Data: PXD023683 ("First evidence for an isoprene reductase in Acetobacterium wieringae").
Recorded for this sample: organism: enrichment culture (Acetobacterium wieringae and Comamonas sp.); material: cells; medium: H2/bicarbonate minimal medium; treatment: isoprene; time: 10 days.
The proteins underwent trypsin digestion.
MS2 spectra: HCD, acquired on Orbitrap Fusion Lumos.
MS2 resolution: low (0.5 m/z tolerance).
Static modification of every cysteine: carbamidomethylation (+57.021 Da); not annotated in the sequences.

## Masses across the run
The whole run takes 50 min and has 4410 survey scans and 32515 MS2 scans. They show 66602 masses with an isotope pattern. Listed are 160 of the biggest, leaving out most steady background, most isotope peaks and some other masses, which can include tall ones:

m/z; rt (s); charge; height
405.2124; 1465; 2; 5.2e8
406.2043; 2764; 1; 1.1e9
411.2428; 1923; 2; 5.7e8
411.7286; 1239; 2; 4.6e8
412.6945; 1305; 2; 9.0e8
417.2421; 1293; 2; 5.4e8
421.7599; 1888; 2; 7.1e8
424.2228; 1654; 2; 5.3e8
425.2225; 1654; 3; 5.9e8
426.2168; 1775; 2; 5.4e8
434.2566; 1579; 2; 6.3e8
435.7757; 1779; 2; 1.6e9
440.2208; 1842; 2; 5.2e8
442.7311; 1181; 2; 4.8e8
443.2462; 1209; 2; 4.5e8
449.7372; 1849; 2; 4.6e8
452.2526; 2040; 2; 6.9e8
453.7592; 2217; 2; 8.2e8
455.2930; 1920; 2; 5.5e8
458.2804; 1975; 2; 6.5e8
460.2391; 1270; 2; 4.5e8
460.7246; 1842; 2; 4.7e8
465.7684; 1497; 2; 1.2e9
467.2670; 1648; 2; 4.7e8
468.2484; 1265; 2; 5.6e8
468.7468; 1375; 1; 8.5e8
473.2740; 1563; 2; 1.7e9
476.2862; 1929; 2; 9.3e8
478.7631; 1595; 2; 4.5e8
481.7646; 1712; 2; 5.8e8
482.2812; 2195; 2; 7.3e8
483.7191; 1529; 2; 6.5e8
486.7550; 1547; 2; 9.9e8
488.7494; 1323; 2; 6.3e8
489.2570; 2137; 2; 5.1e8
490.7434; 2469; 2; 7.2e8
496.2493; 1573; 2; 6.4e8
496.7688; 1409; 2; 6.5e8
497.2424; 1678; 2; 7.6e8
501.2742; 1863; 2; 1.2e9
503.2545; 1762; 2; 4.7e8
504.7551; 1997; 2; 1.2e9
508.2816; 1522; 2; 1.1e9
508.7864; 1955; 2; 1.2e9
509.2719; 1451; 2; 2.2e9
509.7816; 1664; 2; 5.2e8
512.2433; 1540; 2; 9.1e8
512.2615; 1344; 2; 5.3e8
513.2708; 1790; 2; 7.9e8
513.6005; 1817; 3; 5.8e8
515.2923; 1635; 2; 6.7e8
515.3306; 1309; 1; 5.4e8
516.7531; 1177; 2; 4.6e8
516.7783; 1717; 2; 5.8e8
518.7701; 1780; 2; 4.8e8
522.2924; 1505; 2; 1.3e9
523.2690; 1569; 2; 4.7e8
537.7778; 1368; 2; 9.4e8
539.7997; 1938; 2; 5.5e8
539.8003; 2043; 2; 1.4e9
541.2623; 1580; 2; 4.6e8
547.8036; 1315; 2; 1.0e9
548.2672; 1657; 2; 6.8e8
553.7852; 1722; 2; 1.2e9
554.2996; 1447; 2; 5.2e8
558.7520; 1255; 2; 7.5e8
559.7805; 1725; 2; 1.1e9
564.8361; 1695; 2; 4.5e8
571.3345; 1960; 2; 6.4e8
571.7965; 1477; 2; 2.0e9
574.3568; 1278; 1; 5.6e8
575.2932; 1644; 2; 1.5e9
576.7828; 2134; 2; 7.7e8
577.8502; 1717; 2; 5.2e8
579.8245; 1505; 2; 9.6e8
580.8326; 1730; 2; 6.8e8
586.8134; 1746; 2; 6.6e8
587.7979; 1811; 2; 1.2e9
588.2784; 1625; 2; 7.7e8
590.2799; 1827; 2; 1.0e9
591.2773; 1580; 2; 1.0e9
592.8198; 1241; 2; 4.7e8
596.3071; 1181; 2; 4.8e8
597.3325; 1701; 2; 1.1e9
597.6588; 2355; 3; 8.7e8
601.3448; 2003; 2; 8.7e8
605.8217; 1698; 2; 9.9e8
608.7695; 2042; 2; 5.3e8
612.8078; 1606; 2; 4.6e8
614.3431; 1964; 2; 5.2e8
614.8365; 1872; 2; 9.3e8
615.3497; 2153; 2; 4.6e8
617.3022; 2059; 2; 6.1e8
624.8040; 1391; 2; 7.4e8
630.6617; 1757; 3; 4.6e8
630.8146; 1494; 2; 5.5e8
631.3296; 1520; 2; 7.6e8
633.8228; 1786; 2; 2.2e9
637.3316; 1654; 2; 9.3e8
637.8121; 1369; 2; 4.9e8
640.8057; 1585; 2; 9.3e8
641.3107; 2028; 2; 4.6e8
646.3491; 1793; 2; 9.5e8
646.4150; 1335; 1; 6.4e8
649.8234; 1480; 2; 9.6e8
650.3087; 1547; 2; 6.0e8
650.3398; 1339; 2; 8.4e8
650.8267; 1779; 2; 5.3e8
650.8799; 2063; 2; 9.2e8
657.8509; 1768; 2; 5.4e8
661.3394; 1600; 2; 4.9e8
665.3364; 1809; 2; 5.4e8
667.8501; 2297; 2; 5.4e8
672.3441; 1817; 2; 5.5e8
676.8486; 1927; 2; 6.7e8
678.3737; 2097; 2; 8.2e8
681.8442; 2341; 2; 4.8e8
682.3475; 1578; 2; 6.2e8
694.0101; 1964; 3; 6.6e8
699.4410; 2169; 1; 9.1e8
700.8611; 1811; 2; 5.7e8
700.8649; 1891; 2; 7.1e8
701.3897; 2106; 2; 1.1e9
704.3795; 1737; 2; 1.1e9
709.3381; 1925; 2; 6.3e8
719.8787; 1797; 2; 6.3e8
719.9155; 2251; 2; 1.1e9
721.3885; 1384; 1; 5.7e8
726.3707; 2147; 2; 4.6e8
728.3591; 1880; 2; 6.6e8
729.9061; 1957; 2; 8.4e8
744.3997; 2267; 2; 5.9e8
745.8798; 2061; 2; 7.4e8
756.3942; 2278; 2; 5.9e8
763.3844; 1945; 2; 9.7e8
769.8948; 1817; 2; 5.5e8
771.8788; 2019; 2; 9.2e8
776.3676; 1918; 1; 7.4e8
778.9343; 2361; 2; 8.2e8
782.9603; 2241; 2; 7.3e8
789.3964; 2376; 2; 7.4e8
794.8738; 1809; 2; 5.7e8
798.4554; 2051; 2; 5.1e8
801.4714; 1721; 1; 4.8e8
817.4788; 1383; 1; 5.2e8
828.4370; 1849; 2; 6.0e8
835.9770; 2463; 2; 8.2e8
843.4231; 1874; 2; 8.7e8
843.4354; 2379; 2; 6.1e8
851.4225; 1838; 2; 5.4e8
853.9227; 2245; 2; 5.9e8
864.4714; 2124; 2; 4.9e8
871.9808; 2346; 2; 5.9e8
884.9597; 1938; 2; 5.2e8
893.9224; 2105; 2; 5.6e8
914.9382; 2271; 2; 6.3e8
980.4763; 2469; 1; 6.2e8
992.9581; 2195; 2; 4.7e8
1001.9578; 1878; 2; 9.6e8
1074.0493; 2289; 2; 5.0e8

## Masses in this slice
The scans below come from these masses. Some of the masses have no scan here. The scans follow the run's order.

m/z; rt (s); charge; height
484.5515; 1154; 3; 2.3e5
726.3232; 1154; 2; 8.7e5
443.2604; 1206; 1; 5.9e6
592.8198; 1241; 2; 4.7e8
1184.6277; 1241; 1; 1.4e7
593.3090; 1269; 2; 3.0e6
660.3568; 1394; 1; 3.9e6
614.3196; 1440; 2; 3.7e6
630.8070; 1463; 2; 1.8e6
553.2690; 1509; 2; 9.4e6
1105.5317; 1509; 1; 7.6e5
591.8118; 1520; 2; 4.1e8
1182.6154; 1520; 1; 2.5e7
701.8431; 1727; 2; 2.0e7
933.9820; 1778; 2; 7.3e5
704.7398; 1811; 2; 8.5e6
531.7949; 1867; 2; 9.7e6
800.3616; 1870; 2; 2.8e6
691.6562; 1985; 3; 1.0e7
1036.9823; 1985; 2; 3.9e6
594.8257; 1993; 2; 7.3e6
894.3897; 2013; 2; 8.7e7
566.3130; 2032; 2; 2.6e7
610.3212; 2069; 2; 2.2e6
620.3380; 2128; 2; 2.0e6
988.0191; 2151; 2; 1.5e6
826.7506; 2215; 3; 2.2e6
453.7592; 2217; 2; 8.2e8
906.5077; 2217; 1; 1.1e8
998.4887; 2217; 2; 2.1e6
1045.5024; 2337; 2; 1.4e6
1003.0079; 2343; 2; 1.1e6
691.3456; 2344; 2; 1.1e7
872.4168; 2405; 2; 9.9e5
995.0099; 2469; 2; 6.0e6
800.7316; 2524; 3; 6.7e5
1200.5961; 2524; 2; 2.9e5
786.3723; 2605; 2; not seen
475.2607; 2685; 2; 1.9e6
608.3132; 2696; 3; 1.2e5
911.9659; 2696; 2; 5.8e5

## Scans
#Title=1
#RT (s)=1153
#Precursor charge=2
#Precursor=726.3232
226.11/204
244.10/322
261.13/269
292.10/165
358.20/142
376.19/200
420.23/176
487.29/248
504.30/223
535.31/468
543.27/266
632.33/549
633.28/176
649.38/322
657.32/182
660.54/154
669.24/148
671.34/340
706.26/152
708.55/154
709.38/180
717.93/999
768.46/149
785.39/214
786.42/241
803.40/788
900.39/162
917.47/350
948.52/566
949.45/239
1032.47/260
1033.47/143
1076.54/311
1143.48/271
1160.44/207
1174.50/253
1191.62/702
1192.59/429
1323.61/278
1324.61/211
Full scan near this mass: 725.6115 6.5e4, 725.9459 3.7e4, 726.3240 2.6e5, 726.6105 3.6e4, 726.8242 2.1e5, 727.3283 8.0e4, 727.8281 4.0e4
Top hit: KYQDNPSDQDKN
ID confidence: 0.99
Could also be: -
Interpreted peaks: 261.13 y2, 376.19 y3, 504.30 y4, 706.26 y6, 803.40 y7, 917.47 y8, 1032.47 y9, 1160.44 y10, 1323.61 y11, 292.10 b2, 420.23 b3, 535.31 b4, 649.38 b5, 948.52 b8, 1076.54 b9, 1191.62 b10, 660.54 b11++, 358.20 y3-H2O, 487.29 y4-NH3, 785.39 y7-H2O, 786.42 y7-NH3, 900.39 y8-NH3, 1143.48 y10-NH3, 632.33 b5-NH3, 1174.50 b10-NH3, 633.28 b5-NH3 M+1, 949.45 b8 M+1, 1033.47 y9 M+1, 1192.59 b10 M+1, 1324.61 y11 M+1

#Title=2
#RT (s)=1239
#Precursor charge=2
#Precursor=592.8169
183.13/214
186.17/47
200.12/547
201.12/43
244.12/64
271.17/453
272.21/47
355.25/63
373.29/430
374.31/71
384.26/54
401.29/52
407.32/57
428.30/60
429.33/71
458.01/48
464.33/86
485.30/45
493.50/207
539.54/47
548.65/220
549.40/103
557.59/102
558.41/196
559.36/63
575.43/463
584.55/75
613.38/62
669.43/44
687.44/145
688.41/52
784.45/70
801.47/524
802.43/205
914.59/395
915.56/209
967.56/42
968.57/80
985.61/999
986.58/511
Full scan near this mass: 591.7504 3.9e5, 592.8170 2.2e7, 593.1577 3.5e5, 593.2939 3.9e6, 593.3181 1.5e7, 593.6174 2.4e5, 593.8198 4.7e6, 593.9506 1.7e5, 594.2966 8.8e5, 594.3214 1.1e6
Top hit: AQALNEGKPEK
ID confidence: 0.99
Could also be: -
Interpreted peaks: 373.29 y3, 558.41 y5, 687.44 y6, 801.47 y7, 401.29 y7++, 914.59 y8, 458.01 y8++, 985.61 y9, 493.50 y9++, 557.59 y10++, 200.12 b2, 271.17 b3, 384.26 b4, 355.25 y3-H2O, 669.43 y6-H2O, 967.56 y9-H2O, 968.57 y9-NH3, 548.65 y10-H2O++, 183.13 b2-NH3, 374.31 y3 M+1, 559.36 y5 M+1, 688.41 y6 M+1, 802.43 y7 M+1, 915.56 y8 M+1, 986.58 y9 M+1

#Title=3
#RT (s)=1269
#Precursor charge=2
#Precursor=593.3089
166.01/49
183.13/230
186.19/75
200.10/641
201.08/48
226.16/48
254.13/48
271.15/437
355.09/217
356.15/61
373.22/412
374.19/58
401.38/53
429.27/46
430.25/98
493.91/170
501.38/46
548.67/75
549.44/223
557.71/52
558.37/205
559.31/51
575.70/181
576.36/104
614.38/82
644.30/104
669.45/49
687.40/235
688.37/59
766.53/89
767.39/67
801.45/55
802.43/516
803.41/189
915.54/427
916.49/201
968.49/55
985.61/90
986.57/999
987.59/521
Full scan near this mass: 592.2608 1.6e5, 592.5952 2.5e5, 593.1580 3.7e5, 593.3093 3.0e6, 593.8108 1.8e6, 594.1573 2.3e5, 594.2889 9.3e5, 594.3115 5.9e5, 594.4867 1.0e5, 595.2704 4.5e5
Relative to scan 2, this peptide measures about 0.98 Da heavier. Recurring here: scan 2's b2, b3, y3, y5, y6 and y9++.
Top hit: AQALN(deam)EGKPEK
ID confidence: 0.98
Could also be: -
Interpreted peaks: 373.22 y3, 501.38 y4, 558.37 y5, 687.40 y6, 802.43 y7, 915.54 y8, 986.57 y9, 493.91 y9++, 200.10 b2, 271.15 b3, 669.45 y6-H2O, 968.49 y9-H2O, 183.13 b2-NH3, 254.13 b3-NH3, 374.19 y3 M+1, 559.31 y5 M+1, 688.37 y6 M+1, 803.41 y7 M+1, 916.49 y8 M+1, 987.59 y9 M+1

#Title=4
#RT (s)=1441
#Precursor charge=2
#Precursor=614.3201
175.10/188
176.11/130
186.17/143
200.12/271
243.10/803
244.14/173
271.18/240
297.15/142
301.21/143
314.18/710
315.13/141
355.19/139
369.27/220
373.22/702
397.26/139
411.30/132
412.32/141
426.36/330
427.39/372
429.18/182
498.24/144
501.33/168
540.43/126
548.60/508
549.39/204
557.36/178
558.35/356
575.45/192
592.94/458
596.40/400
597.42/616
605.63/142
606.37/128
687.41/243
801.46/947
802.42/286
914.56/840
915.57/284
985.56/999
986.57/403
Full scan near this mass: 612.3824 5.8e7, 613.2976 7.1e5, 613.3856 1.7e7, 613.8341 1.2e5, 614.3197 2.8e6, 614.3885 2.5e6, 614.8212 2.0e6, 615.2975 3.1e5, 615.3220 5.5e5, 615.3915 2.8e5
Against scan 2, this peptide measures about 43.01 Da heavier. The peaks in common include scan 2's y3, y5, y6, y7, y8, y9 and y10++. Moved by the same mass: that scan's b2 to 243.10, b3 to 314.18, b4 to 427.39.
Top hit: (carb)-AQALNEGKPEK
ID confidence: 0.85
Could also be: -
Interpreted peaks: 373.22 y3, 501.33 y4, 558.35 y5, 687.41 y6, 801.46 y7, 914.56 y8, 985.56 y9, 557.36 y10++, 243.10 b2, 314.18 b3, 427.39 b4, 355.19 y3-H2O, 540.43 y5-H2O, 297.15 b3-NH3, 605.63 precursor-H2O++, 802.42 y7 M+1, 915.57 y8 M+1, 986.57 y9 M+1

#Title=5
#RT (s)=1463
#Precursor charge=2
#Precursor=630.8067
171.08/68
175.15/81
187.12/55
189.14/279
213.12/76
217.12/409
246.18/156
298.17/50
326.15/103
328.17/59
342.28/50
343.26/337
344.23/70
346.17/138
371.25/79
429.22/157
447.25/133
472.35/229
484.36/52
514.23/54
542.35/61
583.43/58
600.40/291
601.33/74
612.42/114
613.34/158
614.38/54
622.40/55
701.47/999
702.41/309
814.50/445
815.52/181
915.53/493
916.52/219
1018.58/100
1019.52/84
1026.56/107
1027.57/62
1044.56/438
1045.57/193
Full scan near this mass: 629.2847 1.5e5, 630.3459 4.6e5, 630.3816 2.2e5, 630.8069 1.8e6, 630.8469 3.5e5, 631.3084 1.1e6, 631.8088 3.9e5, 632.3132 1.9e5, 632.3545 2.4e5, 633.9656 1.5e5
Top hit: SEETLTQEPAR
ID confidence: 0.99
Could also be: -
Interpreted peaks: 175.15 y1, 246.18 y2, 343.26 y3, 472.35 y4, 600.40 y5, 701.47 y6, 814.50 y7, 915.53 y8, 1044.56 y9, 217.12 b2, 346.17 b3, 447.25 b4, 326.15 y3-NH3, 583.43 y5-NH3, 342.28 y6-H2O++, 1026.56 y9-H2O, 328.17 b3-H2O, 429.22 b4-H2O, 542.35 b5-H2O, 189.14 a2, 601.33 y5 M+1, 702.41 y6 M+1, 815.52 y7 M+1, 916.52 y8 M+1, 1045.57 y9 M+1

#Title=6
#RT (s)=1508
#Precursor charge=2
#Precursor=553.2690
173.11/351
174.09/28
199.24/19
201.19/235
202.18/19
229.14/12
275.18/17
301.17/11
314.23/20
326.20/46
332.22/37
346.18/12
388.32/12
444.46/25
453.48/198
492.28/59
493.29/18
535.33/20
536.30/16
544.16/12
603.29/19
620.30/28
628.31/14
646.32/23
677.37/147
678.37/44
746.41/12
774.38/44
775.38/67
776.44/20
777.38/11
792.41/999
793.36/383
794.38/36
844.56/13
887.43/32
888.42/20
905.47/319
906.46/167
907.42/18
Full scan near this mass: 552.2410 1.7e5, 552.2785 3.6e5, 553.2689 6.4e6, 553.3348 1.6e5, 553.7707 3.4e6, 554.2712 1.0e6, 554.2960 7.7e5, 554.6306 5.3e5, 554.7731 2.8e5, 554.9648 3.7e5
Top hit: SLLN(deam)GQCGGAK
ID confidence: 0.90
Could also be: SLIN(deam)GQCGGAK (0.05)
Interpreted peaks for the leading candidate: 275.18 y3, 332.22 y4, 492.28 y5, 620.30 y6, 677.37 y7, 792.41 y8, 905.47 y9, 453.48 y9++, 201.19 b2, 774.38 b7, 775.38 y8-NH3, 887.43 y9-H2O, 173.11 a2, 493.29 y5 M+1, 678.37 y7 M+1, 776.44 y8-NH3 M+1, 793.36 y8 M+1, 906.46 y9 M+1

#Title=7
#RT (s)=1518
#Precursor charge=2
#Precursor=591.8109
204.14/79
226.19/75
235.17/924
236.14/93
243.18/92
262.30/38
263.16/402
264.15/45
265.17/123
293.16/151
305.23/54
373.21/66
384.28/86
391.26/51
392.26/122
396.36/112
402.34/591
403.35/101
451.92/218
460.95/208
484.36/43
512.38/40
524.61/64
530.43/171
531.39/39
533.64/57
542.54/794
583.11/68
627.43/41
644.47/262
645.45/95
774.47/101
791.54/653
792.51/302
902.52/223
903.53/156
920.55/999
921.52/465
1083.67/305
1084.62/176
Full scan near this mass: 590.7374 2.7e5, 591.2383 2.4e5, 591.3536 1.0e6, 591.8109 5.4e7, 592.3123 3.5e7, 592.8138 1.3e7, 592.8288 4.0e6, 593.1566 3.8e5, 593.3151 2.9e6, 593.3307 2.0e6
Top hit: VYEFNKPTGK
ID confidence: 0.99
Could also be: -
Interpreted peaks: 204.14 y2, 305.23 y3, 402.34 y4, 530.43 y5, 644.47 y6, 791.54 y7, 396.36 y7++, 920.55 y8, 460.95 y8++, 1083.67 y9, 542.54 y9++, 263.16 b2, 392.26 b3, 391.26 b6++, 384.28 y4-H2O, 512.38 y5-H2O, 627.43 y6-NH3, 774.47 y7-NH3, 902.52 y8-H2O, 451.92 y8-H2O++, 235.17 a2, 583.11 precursor-H2O++, 403.35 y4 M+1, 531.39 y5 M+1, 645.45 y6 M+1, 792.51 y7 M+1, 921.52 y8 M+1, 1084.62 y9 M+1

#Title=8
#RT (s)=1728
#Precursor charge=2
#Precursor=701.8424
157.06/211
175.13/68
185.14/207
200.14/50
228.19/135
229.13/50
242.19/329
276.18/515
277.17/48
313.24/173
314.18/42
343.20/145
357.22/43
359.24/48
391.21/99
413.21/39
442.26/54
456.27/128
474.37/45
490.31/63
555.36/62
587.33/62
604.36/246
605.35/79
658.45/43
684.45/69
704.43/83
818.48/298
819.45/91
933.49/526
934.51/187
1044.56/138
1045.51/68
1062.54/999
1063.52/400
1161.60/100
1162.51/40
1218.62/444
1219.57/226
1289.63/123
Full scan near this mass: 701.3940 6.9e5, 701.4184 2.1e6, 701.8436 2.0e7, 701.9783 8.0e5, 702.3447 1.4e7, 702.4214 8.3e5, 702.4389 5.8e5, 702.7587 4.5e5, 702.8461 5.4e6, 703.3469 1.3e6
Top hit: LAGVEDDVNVDTR
ID confidence: 0.99
Could also be: -
Interpreted peaks: 175.13 y1, 276.18 y2, 391.21 y3, 490.31 y4, 604.36 y5, 818.48 y7, 933.49 y8, 1062.54 y9, 1161.60 y10, 1218.62 y11, 1289.63 y12, 185.14 b2, 242.19 b3, 587.33 y5-NH3, 343.20 y6-H2O++, 1044.56 y9-H2O, 313.24 a4, 442.26 a5, 157.06 a2 or y1-H2O, 605.35 y5 M+1, 819.45 y7 M+1, 934.51 y8 M+1, 1063.52 y9 M+1, 1162.51 y10 M+1, 1219.57 y11 M+1

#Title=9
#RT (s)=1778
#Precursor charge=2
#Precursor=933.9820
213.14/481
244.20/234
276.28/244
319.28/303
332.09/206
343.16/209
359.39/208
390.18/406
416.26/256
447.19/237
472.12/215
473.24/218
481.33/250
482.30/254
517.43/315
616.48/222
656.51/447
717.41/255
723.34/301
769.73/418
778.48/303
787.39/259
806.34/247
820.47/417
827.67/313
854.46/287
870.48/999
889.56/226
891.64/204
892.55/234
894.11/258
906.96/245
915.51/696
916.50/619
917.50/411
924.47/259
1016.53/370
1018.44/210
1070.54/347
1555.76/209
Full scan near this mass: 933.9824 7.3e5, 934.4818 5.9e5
Top hit: VLVQDANGHISTELAGDK
ID confidence: 0.90
Could also be: -
Interpreted peaks: 319.28 y3, 390.18 y4, 820.47 y8, 1070.54 y10, 1555.76 y15, 778.48 y15++, 213.14 b2, 244.20 y2-H2O, 723.34 b7-NH3

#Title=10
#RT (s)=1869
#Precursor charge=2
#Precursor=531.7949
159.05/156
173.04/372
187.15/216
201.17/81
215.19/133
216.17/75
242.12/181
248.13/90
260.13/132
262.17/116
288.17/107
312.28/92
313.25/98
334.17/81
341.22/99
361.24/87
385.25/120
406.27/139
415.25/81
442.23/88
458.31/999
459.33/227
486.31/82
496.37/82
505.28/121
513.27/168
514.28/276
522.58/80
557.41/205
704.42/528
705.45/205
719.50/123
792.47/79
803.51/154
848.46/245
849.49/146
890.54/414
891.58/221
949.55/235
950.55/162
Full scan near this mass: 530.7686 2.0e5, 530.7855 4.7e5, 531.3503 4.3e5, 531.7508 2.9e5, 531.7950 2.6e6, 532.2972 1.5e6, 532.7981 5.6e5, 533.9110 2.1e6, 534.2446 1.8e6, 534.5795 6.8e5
Top hit: TASVFVPVDK
ID confidence: 0.99
Could also be: -
Interpreted peaks: 262.17 y2, 361.24 y3, 458.31 y4, 557.41 y5, 704.42 y6, 803.51 y7, 890.54 y8, 173.04 b2, 260.13 b3, 242.12 b3-H2O, 341.22 b4-H2O, 459.33 y4 M+1, 705.45 y6 M+1, 891.58 y8 M+1

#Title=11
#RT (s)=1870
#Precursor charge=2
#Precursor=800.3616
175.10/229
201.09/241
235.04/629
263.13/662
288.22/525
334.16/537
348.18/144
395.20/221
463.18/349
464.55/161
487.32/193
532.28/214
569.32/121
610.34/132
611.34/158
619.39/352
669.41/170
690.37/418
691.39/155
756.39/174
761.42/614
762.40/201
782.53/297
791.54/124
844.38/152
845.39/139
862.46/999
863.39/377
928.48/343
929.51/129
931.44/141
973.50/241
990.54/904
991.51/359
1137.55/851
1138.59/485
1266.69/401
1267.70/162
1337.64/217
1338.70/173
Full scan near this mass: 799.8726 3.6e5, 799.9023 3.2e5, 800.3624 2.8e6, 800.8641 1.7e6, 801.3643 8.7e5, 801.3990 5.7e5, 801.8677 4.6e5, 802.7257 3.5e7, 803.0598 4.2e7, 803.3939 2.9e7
Top hit: DFAEFQTAASHGYR
ID confidence: 0.99
Could also be: -
Interpreted peaks: 175.10 y1, 395.20 y3, 532.28 y4, 619.39 y5, 690.37 y6, 761.42 y7, 862.46 y8, 990.54 y9, 1137.55 y10, 569.32 y10++, 1266.69 y11, 1337.64 y12, 669.41 y12++, 263.13 b2, 334.16 b3, 463.18 b4, 610.34 b5, 844.38 y8-H2O, 973.50 y9-NH3, 235.04 a2, 791.54 precursor-H2O++, 691.39 y6 M+1, 762.40 y7 M+1, 863.39 y8 M+1, 991.51 y9 M+1, 1138.59 y10 M+1, 1267.70 y11 M+1, 1338.70 y12 M+1

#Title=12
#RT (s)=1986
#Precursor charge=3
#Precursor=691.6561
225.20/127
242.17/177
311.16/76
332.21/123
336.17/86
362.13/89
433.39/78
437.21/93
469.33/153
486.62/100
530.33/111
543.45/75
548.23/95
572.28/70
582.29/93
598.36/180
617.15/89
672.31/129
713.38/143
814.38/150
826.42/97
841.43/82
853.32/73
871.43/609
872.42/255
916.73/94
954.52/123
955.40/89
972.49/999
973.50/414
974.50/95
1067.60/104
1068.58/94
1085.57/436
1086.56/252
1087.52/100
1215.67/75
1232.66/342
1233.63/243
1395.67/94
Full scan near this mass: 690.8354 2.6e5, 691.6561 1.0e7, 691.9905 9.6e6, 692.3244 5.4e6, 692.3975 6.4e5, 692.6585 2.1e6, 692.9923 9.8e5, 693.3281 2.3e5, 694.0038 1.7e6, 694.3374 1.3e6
Top hit: LQGYDTYFLTGTDEHGQK
ID confidence: 0.99
Could also be: -
Interpreted peaks: 332.21 y3, 469.33 y4, 598.36 y5, 713.38 y6, 814.38 y7, 871.43 y8, 972.49 y9, 486.62 y9++, 1085.57 y10, 543.45 y10++, 1232.66 y11, 617.15 y11++, 1395.67 y12, 916.73 y16++, 242.17 b2, 841.43 b7, 853.32 y8-H2O, 954.52 y9-H2O, 1067.60 y10-H2O, 1215.67 y11-NH3, 225.20 b2-NH3, 872.42 y8 M+1, 955.40 y9-H2O M+1, 973.50 y9 M+1, 1086.56 y10 M+1, 1233.63 y11 M+1

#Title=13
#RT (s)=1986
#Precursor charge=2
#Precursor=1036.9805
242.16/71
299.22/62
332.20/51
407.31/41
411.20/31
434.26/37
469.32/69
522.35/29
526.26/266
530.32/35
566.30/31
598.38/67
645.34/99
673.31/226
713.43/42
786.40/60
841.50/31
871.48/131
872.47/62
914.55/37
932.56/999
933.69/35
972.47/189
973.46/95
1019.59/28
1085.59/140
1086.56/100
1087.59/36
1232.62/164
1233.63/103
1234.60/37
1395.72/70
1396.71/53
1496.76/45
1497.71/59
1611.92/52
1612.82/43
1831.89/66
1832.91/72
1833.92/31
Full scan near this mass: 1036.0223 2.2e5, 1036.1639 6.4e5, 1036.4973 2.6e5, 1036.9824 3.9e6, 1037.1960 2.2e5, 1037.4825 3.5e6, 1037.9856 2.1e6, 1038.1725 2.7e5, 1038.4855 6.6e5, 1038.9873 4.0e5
The same neutral mass as scan 12, at another charge and at about the same time. Shared peaks include scan 12's y4, y5, y6, y8, y9, y10, y11 and y12.
Top hit: LQGYDTYFLTGTDEHGQK
ID confidence: 0.99
Could also be: -
Interpreted peaks: 332.20 y3, 469.32 y4, 598.38 y5, 713.43 y6, 871.48 y8, 972.47 y9, 1085.59 y10, 1232.62 y11, 1395.72 y12, 1496.76 y13, 1611.92 y14, 1831.89 y16, 242.16 b2, 299.22 b3, 841.50 b7, 434.26 a4, 872.47 y8 M+1, 973.46 y9 M+1, 1086.56 y10 M+1, 1233.63 y11 M+1, 1396.71 y12 M+1, 1612.82 y14 M+1, 1832.91 y16 M+1

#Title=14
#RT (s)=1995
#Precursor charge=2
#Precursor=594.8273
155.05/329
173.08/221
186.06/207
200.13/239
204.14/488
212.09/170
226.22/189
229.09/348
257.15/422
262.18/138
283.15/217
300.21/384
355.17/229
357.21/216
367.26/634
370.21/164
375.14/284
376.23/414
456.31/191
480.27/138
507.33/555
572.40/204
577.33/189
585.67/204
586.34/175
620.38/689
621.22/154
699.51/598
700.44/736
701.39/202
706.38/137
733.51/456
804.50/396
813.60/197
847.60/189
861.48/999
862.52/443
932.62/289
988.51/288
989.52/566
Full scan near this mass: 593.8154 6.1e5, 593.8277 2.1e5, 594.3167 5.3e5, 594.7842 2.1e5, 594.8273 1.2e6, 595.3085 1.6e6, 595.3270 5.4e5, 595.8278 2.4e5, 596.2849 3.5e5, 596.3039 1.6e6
Top hit: AGAGAGAIIMGATK
ID confidence: 0.90
Could also be: -
Interpreted peaks: 376.23 y4, 507.33 y5, 620.38 y6, 733.51 y7, 804.50 y8, 861.48 y9, 932.62 y10, 989.52 y11, 200.13 b3, 257.15 b4, 456.31 b7, 813.60 b10, 300.21 a5, 357.21 a6, 367.26 y7++ or b6-H2O, 585.67 precursor-H2O++, 621.22 y6 M+1, 862.52 y9 M+1

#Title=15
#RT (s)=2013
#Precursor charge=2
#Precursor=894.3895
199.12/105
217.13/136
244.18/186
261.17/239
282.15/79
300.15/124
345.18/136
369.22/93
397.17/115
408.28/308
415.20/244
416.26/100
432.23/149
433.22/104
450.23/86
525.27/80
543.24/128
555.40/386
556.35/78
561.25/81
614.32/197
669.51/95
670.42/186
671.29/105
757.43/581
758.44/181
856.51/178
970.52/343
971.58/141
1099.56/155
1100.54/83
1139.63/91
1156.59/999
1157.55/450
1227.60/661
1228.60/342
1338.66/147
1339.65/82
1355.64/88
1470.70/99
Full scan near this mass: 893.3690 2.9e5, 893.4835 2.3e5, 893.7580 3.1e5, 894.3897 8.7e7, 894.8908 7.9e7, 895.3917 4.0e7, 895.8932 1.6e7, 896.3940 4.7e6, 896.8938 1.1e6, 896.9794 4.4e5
Top hit: ESTDQAGENVSDFFNK
ID confidence: 0.99
Could also be: -
Interpreted peaks: 261.17 y2, 408.28 y3, 555.40 y4, 670.42 y5, 757.43 y6, 856.51 y7, 970.52 y8, 1099.56 y9, 1156.59 y10, 1227.60 y11, 1355.64 y12, 1470.70 y13, 217.13 b2, 433.22 b4, 561.25 b5, 244.18 y2-NH3, 1139.63 y10-NH3, 1338.66 y12-NH3, 669.51 y12-H2O++, 199.12 b2-H2O, 300.15 b3-H2O, 415.20 b4-H2O, 543.24 b5-H2O, 614.32 b6-H2O, 556.35 y4 M+1, 758.44 y6 M+1, 971.58 y8 M+1, 1157.55 y10 M+1, 1228.60 y11 M+1, 1339.65 y12-NH3 M+1

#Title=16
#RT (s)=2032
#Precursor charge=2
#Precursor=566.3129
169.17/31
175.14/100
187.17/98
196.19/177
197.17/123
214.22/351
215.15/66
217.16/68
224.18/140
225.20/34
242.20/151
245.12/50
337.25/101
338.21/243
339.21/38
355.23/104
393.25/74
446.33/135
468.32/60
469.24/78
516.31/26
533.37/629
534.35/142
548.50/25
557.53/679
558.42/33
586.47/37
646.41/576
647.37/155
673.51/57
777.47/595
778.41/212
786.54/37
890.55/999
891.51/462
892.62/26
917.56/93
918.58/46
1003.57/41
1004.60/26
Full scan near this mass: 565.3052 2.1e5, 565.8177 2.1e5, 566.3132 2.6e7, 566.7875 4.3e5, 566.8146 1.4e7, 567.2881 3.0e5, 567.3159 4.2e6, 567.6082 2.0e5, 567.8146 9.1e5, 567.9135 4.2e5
Top hit: QILMISGVDR
ID confidence: 0.99
Could also be: -
Interpreted peaks: 175.14 y1, 446.33 y4, 533.37 y5, 646.41 y6, 777.47 y7, 890.55 y8, 1003.57 y9, 242.20 b2, 355.23 b3, 516.31 y5-NH3, 224.18 b2-H2O, 337.25 b3-H2O, 338.21 b3-NH3, 468.32 b4-H2O, 469.24 b4-NH3, 214.22 a2, 557.53 precursor-H2O++, 534.35 y5 M+1, 647.37 y6 M+1, 778.41 y7 M+1, 891.51 y8 M+1, 1004.60 y9 M+1

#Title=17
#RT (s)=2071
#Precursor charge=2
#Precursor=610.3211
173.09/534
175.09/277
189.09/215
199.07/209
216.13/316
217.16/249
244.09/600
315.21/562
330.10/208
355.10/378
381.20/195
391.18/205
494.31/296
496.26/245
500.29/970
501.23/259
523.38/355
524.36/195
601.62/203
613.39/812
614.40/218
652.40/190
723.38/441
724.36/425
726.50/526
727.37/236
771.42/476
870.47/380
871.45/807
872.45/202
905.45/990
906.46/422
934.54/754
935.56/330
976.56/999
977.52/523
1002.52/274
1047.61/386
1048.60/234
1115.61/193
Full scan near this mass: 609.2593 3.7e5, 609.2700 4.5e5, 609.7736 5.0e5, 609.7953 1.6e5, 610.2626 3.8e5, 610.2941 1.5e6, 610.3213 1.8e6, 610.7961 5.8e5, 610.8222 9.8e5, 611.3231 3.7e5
Top hit: TALYNYLYAK
ID confidence: 0.99
Could also be: -
Interpreted peaks: 381.20 y3, 494.31 y4, 771.42 y6, 934.54 y7, 1047.61 y8, 173.09 b2, 726.50 b6, 1002.52 b8, 601.62 precursor-H2O++, 727.37 b6 M+1, 935.56 y7 M+1, 1048.60 y8 M+1

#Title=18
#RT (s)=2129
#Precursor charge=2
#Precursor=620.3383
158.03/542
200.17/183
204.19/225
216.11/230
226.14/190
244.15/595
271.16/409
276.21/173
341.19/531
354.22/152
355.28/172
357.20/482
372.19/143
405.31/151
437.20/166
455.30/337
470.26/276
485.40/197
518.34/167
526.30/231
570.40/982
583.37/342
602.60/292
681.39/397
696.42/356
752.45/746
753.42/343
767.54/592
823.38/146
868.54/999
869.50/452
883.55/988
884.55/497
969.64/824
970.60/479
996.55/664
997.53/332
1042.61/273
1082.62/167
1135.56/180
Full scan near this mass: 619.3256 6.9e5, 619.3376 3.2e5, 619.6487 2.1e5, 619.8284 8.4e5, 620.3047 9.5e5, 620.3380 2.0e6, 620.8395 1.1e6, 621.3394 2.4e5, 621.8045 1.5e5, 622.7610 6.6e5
Top hit: (carb)-NLTTALLEHGK
ID confidence: 0.85
Could also be: -
Interpreted peaks: 204.19 y2, 341.19 y3, 470.26 y4, 583.37 y5, 696.42 y6, 767.54 y7, 868.54 y8, 969.64 y9, 485.40 y9++, 1082.62 y10, 158.03 b1, 271.16 b2, 372.19 b3, 354.22 b3-H2O, 355.28 b3-NH3, 455.30 b4-H2O, 526.30 b5-H2O, 752.45 b7-H2O, 753.42 b7-H2O M+1, 869.50 y8 M+1, 970.60 y9 M+1

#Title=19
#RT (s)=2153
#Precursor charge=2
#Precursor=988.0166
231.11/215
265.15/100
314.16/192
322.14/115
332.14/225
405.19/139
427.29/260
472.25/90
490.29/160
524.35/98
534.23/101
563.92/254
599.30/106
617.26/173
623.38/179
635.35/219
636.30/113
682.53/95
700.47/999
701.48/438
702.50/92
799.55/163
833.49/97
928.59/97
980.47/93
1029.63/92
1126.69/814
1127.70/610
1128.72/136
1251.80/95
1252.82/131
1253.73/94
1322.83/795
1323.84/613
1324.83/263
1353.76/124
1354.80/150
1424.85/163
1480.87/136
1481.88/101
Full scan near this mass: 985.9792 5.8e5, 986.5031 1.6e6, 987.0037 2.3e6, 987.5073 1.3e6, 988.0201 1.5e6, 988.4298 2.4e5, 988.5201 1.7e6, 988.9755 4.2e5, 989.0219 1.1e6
Top hit: TETYGTPVPTEVPLTIEK
ID confidence: 0.99
Could also be: -
Interpreted peaks: 490.29 y4, 700.47 y6, 799.55 y7, 928.59 y8, 1029.63 y9, 1126.69 y10, 563.92 y10++, 1322.83 y12, 1480.87 y14, 231.11 b2, 332.14 b3, 472.25 y4-H2O, 682.53 y6-H2O, 314.16 b3-H2O, 534.23 b5-H2O, 635.35 b6-H2O, 524.35 a5, 636.30 b6-H2O M+1, 701.48 y6 M+1, 1127.70 y10 M+1, 1323.84 y12 M+1, 1481.88 y14 M+1

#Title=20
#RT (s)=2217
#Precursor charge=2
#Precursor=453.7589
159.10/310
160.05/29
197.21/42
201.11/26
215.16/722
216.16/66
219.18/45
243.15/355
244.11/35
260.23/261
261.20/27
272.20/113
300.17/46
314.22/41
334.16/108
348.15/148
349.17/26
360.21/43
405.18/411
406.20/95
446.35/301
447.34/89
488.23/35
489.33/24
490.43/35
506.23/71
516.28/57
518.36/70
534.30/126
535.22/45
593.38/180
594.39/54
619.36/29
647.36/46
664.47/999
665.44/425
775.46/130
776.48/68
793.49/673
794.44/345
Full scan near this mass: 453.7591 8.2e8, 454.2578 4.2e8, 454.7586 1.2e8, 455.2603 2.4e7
Top hit: LEAFWIK
ID confidence: 0.99
Could also be: -
Interpreted peaks: 260.23 y2, 446.35 y3, 593.38 y4, 664.47 y5, 793.49 y6, 243.15 b2, 314.22 b3, 775.46 y6-H2O, 215.16 a2, 619.36 a5, 159.10 immonium W, 447.34 y3 M+1, 594.39 y4 M+1, 665.44 y5 M+1, 794.44 y6 M+1

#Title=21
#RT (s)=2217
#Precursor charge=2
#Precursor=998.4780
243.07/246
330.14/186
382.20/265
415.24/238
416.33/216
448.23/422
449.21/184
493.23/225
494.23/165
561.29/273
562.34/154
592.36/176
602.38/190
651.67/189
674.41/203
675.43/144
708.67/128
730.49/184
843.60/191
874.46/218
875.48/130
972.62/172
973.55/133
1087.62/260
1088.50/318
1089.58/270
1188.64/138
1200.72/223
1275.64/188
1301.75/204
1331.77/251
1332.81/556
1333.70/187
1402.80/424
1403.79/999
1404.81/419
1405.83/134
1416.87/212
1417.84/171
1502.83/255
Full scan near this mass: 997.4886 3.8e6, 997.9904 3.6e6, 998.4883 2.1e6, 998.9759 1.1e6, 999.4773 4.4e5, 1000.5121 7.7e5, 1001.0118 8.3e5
Top hit: DTSEFDTLDELKADVAAR
ID confidence: 0.99
Could also be: -
Interpreted peaks: 416.33 y4, 602.38 y6, 730.49 y7, 843.60 y8, 972.62 y9, 1087.62 y10, 1200.72 y11, 1301.75 y12, 651.67 y12++, 1416.87 y13, 415.24 b4-H2O, 973.55 y9 M+1, 1417.84 y13 M+1

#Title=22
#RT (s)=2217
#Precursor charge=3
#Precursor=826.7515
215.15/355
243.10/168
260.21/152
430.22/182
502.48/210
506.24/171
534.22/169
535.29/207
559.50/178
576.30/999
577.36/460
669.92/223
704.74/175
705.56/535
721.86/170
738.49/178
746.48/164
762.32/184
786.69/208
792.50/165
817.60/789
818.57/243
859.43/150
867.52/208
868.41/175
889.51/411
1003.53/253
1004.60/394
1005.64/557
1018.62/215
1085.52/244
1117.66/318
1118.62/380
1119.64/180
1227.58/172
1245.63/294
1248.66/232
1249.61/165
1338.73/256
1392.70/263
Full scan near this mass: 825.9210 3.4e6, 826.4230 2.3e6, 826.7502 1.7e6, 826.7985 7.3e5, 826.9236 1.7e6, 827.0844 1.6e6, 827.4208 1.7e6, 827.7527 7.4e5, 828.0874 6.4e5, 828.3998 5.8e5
Top hit: IDLQDNEKEYIVEAELPGFQK
ID confidence: 0.90
Could also be: -
Interpreted peaks: 576.30 y5, 889.51 y8, 1018.62 y9, 1117.66 y10, 559.50 y10++, 762.32 y13++, 1085.52 b9, 1248.66 b10, 721.86 b12-H2O++, 786.69 b13-H2O++, 577.36 y5 M+1, 1249.61 b10 M+1

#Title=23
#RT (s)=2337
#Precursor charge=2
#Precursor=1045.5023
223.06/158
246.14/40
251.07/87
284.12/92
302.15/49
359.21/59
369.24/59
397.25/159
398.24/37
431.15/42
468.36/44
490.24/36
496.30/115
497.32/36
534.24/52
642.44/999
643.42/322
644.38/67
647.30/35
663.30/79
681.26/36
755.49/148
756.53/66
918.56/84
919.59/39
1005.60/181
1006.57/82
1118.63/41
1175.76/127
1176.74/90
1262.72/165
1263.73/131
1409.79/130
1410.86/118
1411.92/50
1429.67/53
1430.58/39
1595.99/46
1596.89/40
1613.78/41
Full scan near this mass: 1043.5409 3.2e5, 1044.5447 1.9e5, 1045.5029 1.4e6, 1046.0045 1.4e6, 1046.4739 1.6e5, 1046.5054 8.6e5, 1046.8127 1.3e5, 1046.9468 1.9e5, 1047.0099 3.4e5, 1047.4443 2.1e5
Top hit: SYEDGEFSGLSYIPGEIVK
ID confidence: 0.99
Could also be: -
Interpreted peaks: 246.14 y2, 359.21 y3, 642.44 y6, 755.49 y7, 918.56 y8, 1005.60 y9, 1118.63 y10, 1175.76 y11, 1262.72 y12, 1409.79 y13, 1595.99 y15, 251.07 b2, 681.26 b6, 534.24 b5-H2O, 663.30 b6-H2O, 223.06 a2, 643.42 y6 M+1, 756.53 y7 M+1, 919.59 y8 M+1, 1006.57 y9 M+1, 1176.74 y11 M+1, 1263.73 y12 M+1, 1410.86 y13 M+1, 1596.89 y15 M+1

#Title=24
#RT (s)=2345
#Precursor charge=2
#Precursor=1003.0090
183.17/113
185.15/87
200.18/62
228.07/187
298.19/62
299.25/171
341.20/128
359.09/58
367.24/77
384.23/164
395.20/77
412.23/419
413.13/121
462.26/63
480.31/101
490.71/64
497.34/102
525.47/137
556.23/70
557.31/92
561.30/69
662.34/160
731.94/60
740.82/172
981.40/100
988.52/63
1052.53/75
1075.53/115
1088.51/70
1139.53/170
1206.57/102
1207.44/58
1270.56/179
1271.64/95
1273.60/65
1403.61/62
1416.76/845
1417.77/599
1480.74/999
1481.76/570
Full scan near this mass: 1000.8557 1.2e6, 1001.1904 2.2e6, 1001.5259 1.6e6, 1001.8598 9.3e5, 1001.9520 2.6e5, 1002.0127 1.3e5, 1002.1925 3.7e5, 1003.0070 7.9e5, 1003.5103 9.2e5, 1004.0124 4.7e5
Top hit: IALNIPIMSAGM(ox)DTVTEGR
ID confidence: 0.99
Could also be: -
Interpreted peaks: 462.26 y4, 561.30 y5, 662.34 y6, 981.40 y9, 1052.53 y10, 1139.53 y11, 1270.56 y12, 1480.74 y14, 740.82 y14++, 185.15 b2, 298.19 b3, 412.23 b4, 525.47 b5, 731.94 y14-H2O++, 395.20 b4-NH3, 384.23 a4, 497.34 a5, 1416.76 a14, 413.13 b4 M+1, 1271.64 y12 M+1, 1481.76 y14 M+1

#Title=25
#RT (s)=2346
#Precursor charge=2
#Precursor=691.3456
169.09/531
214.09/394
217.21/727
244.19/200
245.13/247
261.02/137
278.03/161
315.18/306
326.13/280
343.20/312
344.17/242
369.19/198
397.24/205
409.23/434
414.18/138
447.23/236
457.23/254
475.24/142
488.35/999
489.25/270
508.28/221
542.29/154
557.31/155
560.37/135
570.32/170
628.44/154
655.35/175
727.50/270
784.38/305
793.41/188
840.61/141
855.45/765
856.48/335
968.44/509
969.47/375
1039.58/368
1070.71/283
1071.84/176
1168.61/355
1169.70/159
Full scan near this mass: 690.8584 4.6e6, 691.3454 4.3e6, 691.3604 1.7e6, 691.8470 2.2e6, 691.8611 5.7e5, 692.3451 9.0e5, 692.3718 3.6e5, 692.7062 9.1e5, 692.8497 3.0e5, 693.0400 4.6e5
Top hit: VNEALAEFVMMK
ID confidence: 0.99
Could also be: -
Interpreted peaks: 409.23 y3, 508.28 y4, 655.35 y5, 784.38 y6, 855.45 y7, 968.44 y8, 1039.58 y9, 1168.61 y10, 214.09 b2, 343.20 b3, 414.18 b4, 727.50 b7, 326.13 b3-NH3, 397.24 b4-NH3, 315.18 a3, 570.32 a6, 856.48 y7 M+1, 969.47 y8 M+1, 1169.70 y10 M+1

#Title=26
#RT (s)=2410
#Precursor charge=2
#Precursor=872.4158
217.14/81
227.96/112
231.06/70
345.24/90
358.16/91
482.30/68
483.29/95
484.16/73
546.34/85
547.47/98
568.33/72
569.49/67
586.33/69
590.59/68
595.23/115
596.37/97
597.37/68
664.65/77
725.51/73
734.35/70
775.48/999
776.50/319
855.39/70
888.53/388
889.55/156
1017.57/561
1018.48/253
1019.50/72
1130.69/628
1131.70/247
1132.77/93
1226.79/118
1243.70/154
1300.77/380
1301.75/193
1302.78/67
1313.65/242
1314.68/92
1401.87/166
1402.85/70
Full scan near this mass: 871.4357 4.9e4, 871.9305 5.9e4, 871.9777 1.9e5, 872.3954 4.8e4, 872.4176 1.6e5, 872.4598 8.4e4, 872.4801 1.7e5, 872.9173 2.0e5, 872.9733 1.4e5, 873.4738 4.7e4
Top hit: LGFISEESFMAEVER
ID confidence: 0.90
Could also be: -
Interpreted peaks: 734.35 y6, 1226.79 y10, 1313.65 y11, 586.33 y5-NH3, 1314.68 y11 M+1

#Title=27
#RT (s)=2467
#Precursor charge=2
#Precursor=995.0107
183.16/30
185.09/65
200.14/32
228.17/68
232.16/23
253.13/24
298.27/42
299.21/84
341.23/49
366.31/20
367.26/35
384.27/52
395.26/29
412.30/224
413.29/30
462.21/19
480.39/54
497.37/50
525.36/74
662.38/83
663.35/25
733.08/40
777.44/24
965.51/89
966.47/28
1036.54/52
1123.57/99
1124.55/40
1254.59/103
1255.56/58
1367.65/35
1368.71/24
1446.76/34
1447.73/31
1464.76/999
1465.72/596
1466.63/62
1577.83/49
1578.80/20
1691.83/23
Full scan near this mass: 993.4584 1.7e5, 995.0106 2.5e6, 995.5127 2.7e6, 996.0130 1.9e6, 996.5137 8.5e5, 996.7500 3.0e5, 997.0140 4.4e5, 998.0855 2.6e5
Against scan 24, the neutral mass is about 16.00 Da lighter. Shared peaks include that scan's b2, b3, b4, b5, y4 and y6. Shifted by that mass: scan 24's y9 to 965.51, y10 to 1036.54, y11 to 1123.57, y12 to 1254.59, y14 to 1464.76.
Top hit: IALNIPIMSAGMDTVTEGR
ID confidence: 0.99
Could also be: -
Interpreted peaks: 232.16 y2, 462.21 y4, 662.38 y6, 777.44 y7, 965.51 y9, 1036.54 y10, 1123.57 y11, 1254.59 y12, 1367.65 y13, 1464.76 y14, 733.08 y14++, 1577.83 y15, 1691.83 y16, 185.09 b2, 298.27 b3, 412.30 b4, 525.36 b5, 1446.76 y14-H2O, 395.26 b4-NH3, 384.27 a4, 497.37 a5, 413.29 b4 M+1, 663.35 y6 M+1, 966.47 y9 M+1, 1124.55 y11 M+1, 1255.56 y12 M+1, 1368.71 y13 M+1, 1465.72 y14 M+1, 1578.80 y15 M+1

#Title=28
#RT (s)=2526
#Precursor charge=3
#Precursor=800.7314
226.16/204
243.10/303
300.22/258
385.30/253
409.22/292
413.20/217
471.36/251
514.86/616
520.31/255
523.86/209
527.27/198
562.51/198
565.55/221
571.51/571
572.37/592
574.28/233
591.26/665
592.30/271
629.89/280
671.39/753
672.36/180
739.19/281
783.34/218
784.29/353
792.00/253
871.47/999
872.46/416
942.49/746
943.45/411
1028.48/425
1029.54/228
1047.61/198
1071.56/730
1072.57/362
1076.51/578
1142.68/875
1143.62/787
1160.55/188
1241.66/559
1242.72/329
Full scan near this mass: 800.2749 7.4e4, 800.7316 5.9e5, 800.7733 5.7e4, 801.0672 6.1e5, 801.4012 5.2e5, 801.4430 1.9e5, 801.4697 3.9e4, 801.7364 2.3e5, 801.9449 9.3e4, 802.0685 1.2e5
Top hit: NQYNAPISASLVAEAAEVYYAR
ID confidence: 0.99
Could also be: -
Interpreted peaks: 409.22 y3, 572.37 y4, 671.39 y5, 871.47 y7, 942.49 y8, 1071.56 y9, 1142.68 y10, 1241.66 y11, 243.10 b2, 520.31 b4, 591.26 b5, 523.86 b10++, 629.89 b12++, 226.16 b2-NH3, 574.28 b5-NH3, 1028.48 b10-H2O, 571.51 b11-H2O++, 783.34 b7-H2O or y6-NH3, 592.30 b5 M+1, 672.36 y5 M+1, 872.46 y7 M+1, 943.45 y8 M+1, 1072.57 y9 M+1, 1242.72 y11 M+1

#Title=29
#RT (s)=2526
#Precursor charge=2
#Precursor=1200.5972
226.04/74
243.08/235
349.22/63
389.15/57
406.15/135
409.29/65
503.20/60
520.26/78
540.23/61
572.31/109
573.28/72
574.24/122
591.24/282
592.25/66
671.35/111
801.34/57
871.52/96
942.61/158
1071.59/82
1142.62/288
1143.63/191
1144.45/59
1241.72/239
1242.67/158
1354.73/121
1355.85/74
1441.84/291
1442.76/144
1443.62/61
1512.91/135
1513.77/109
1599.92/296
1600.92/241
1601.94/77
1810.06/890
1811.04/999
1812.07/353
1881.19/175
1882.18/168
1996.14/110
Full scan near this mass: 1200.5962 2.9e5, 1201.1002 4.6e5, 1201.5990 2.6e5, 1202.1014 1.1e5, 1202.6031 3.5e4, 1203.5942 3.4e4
Same neutral mass as scan 28, at another charge and at about the same time. Recurring here: that scan's b2, b4, b5, y3, y4, y9, y10 and y11.
Top hit: NQYNAPISASLVAEAAEVYYAR
ID confidence: 0.99
Could also be: -
Interpreted peaks: 409.29 y3, 572.31 y4, 1071.59 y9, 1142.62 y10, 1241.72 y11, 1354.73 y12, 1441.84 y13, 1512.91 y14, 1599.92 y15, 1810.06 y17, 1881.19 y18, 243.08 b2, 406.15 b3, 520.26 b4, 591.24 b5, 801.34 b7, 226.04 b2-NH3, 389.15 b3-NH3, 503.20 b4-NH3, 574.24 b5-NH3, 671.35 y5 or b6-NH3, 871.52 y7 or b8-NH3, 942.61 y8 or b9-NH3, 592.25 b5 M+1, 1143.63 y10 M+1, 1242.67 y11 M+1, 1355.85 y12 M+1, 1442.76 y13 M+1, 1513.77 y14 M+1, 1811.04 y17 M+1, 1882.18 y18 M+1

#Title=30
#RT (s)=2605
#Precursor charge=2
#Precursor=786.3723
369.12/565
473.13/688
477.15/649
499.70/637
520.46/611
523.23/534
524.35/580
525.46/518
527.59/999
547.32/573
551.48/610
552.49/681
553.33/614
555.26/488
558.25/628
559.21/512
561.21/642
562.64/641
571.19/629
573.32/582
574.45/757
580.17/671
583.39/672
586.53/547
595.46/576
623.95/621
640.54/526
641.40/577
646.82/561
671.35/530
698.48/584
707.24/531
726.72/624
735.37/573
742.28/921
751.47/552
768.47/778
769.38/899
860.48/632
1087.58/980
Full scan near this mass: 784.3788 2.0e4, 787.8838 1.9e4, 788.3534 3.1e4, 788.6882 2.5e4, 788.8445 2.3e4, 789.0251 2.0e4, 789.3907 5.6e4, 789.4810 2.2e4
Top hit: unassigned

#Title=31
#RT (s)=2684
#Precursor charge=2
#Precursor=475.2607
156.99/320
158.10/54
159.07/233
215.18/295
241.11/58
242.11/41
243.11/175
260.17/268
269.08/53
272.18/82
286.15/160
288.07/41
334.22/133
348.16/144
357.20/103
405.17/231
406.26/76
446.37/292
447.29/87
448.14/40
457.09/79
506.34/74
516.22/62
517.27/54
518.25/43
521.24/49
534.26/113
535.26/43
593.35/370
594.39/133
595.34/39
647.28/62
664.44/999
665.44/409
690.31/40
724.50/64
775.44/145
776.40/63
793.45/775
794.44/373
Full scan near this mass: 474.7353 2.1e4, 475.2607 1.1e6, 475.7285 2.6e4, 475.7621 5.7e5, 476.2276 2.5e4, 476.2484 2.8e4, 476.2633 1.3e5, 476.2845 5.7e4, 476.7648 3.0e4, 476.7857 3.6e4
Against scan 20, this peptide measures about 43.00 Da heavier. Recurring here: that scan's y2, y3, y4, y5 and y6. Shifted by that mass: scan 20's b2 to 286.15, b3 to 357.20.
Top hit: (carb)-LEAFWIK
ID confidence: 0.70
Could also be: -
Interpreted peaks: 260.17 y2, 446.37 y3, 593.35 y4, 664.44 y5, 793.45 y6, 156.99 b1, 286.15 b2, 357.20 b3, 690.31 b5, 243.11 y2-NH3, 647.28 y5-NH3, 775.44 y6-H2O or a6, 159.07 immonium W, 447.29 y3 M+1, 594.39 y4 M+1, 665.44 y5 M+1, 794.44 y6 M+1

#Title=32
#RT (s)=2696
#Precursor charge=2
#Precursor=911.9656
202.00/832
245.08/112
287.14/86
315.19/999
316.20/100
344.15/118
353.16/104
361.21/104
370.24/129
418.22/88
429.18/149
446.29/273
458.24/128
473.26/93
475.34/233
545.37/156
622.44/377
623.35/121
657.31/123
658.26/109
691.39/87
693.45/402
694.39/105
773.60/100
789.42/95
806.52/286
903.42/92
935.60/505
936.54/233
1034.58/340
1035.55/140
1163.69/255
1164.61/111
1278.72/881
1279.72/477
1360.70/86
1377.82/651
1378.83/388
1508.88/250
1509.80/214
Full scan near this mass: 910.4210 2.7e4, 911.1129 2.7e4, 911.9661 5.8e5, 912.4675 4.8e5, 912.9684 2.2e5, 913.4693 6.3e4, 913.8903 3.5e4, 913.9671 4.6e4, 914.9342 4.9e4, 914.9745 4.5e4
Top hit: SNLMVDEVELAFNTIK
ID confidence: 0.99
Could also be: -
Interpreted peaks: 361.21 y3, 475.34 y4, 622.44 y5, 693.45 y6, 806.52 y7, 935.60 y8, 1034.58 y9, 1163.69 y10, 1278.72 y11, 1377.82 y12, 1508.88 y13, 202.00 b2, 315.19 b3, 446.29 b4, 545.37 b5, 789.42 b7, 458.24 y4-NH3, 1360.70 y12-NH3, 429.18 b4-NH3, 287.14 a3, 418.22 a4, 623.35 y5 M+1, 694.39 y6 M+1, 936.54 y8 M+1, 1035.55 y9 M+1, 1164.61 y10 M+1, 1279.72 y11 M+1, 1378.83 y12 M+1, 1509.80 y13 M+1

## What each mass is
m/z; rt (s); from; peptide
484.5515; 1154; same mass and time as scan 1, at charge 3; KYQDNPSDQDKN
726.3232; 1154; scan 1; KYQDNPSDQDKN
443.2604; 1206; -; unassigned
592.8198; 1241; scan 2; AQALNEGKPEK
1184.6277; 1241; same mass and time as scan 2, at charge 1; AQALNEGKPEK
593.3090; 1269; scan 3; AQALN(deam)EGKPEK
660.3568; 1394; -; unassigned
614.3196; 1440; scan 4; (carb)-AQALNEGKPEK
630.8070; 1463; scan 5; SEETLTQEPAR
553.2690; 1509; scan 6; SLLN(deam)GQCGGAK
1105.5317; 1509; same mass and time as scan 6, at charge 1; SLLN(deam)GQCGGAK
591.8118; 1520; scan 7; VYEFNKPTGK
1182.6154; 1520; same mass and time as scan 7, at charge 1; VYEFNKPTGK
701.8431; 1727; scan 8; LAGVEDDVNVDTR
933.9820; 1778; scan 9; VLVQDANGHISTELAGDK
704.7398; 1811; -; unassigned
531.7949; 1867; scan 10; TASVFVPVDK
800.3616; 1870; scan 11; DFAEFQTAASHGYR
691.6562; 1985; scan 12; LQGYDTYFLTGTDEHGQK
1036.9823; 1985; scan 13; LQGYDTYFLTGTDEHGQK
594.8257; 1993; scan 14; AGAGAGAIIMGATK
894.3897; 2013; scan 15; ESTDQAGENVSDFFNK
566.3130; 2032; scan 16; QILMISGVDR
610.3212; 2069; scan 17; TALYNYLYAK
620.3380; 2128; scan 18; (carb)-NLTTALLEHGK
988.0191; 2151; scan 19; TETYGTPVPTEVPLTIEK
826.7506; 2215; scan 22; IDLQDNEKEYIVEAELPGFQK
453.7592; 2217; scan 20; LEAFWIK
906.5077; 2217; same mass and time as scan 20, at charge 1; LEAFWIK
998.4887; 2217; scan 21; DTSEFDTLDELKADVAAR
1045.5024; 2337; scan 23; SYEDGEFSGLSYIPGEIVK
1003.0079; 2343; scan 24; IALNIPIMSAGM(ox)DTVTEGR
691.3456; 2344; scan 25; VNEALAEFVMMK
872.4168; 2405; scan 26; LGFISEESFMAEVER
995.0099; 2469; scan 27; IALNIPIMSAGMDTVTEGR
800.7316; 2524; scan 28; NQYNAPISASLVAEAAEVYYAR
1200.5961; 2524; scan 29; NQYNAPISASLVAEAAEVYYAR
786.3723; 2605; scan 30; unassigned
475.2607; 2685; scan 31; (carb)-LEAFWIK (uncertain)
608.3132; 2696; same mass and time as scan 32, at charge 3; SNLMVDEVELAFNTIK
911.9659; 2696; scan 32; SNLMVDEVELAFNTIK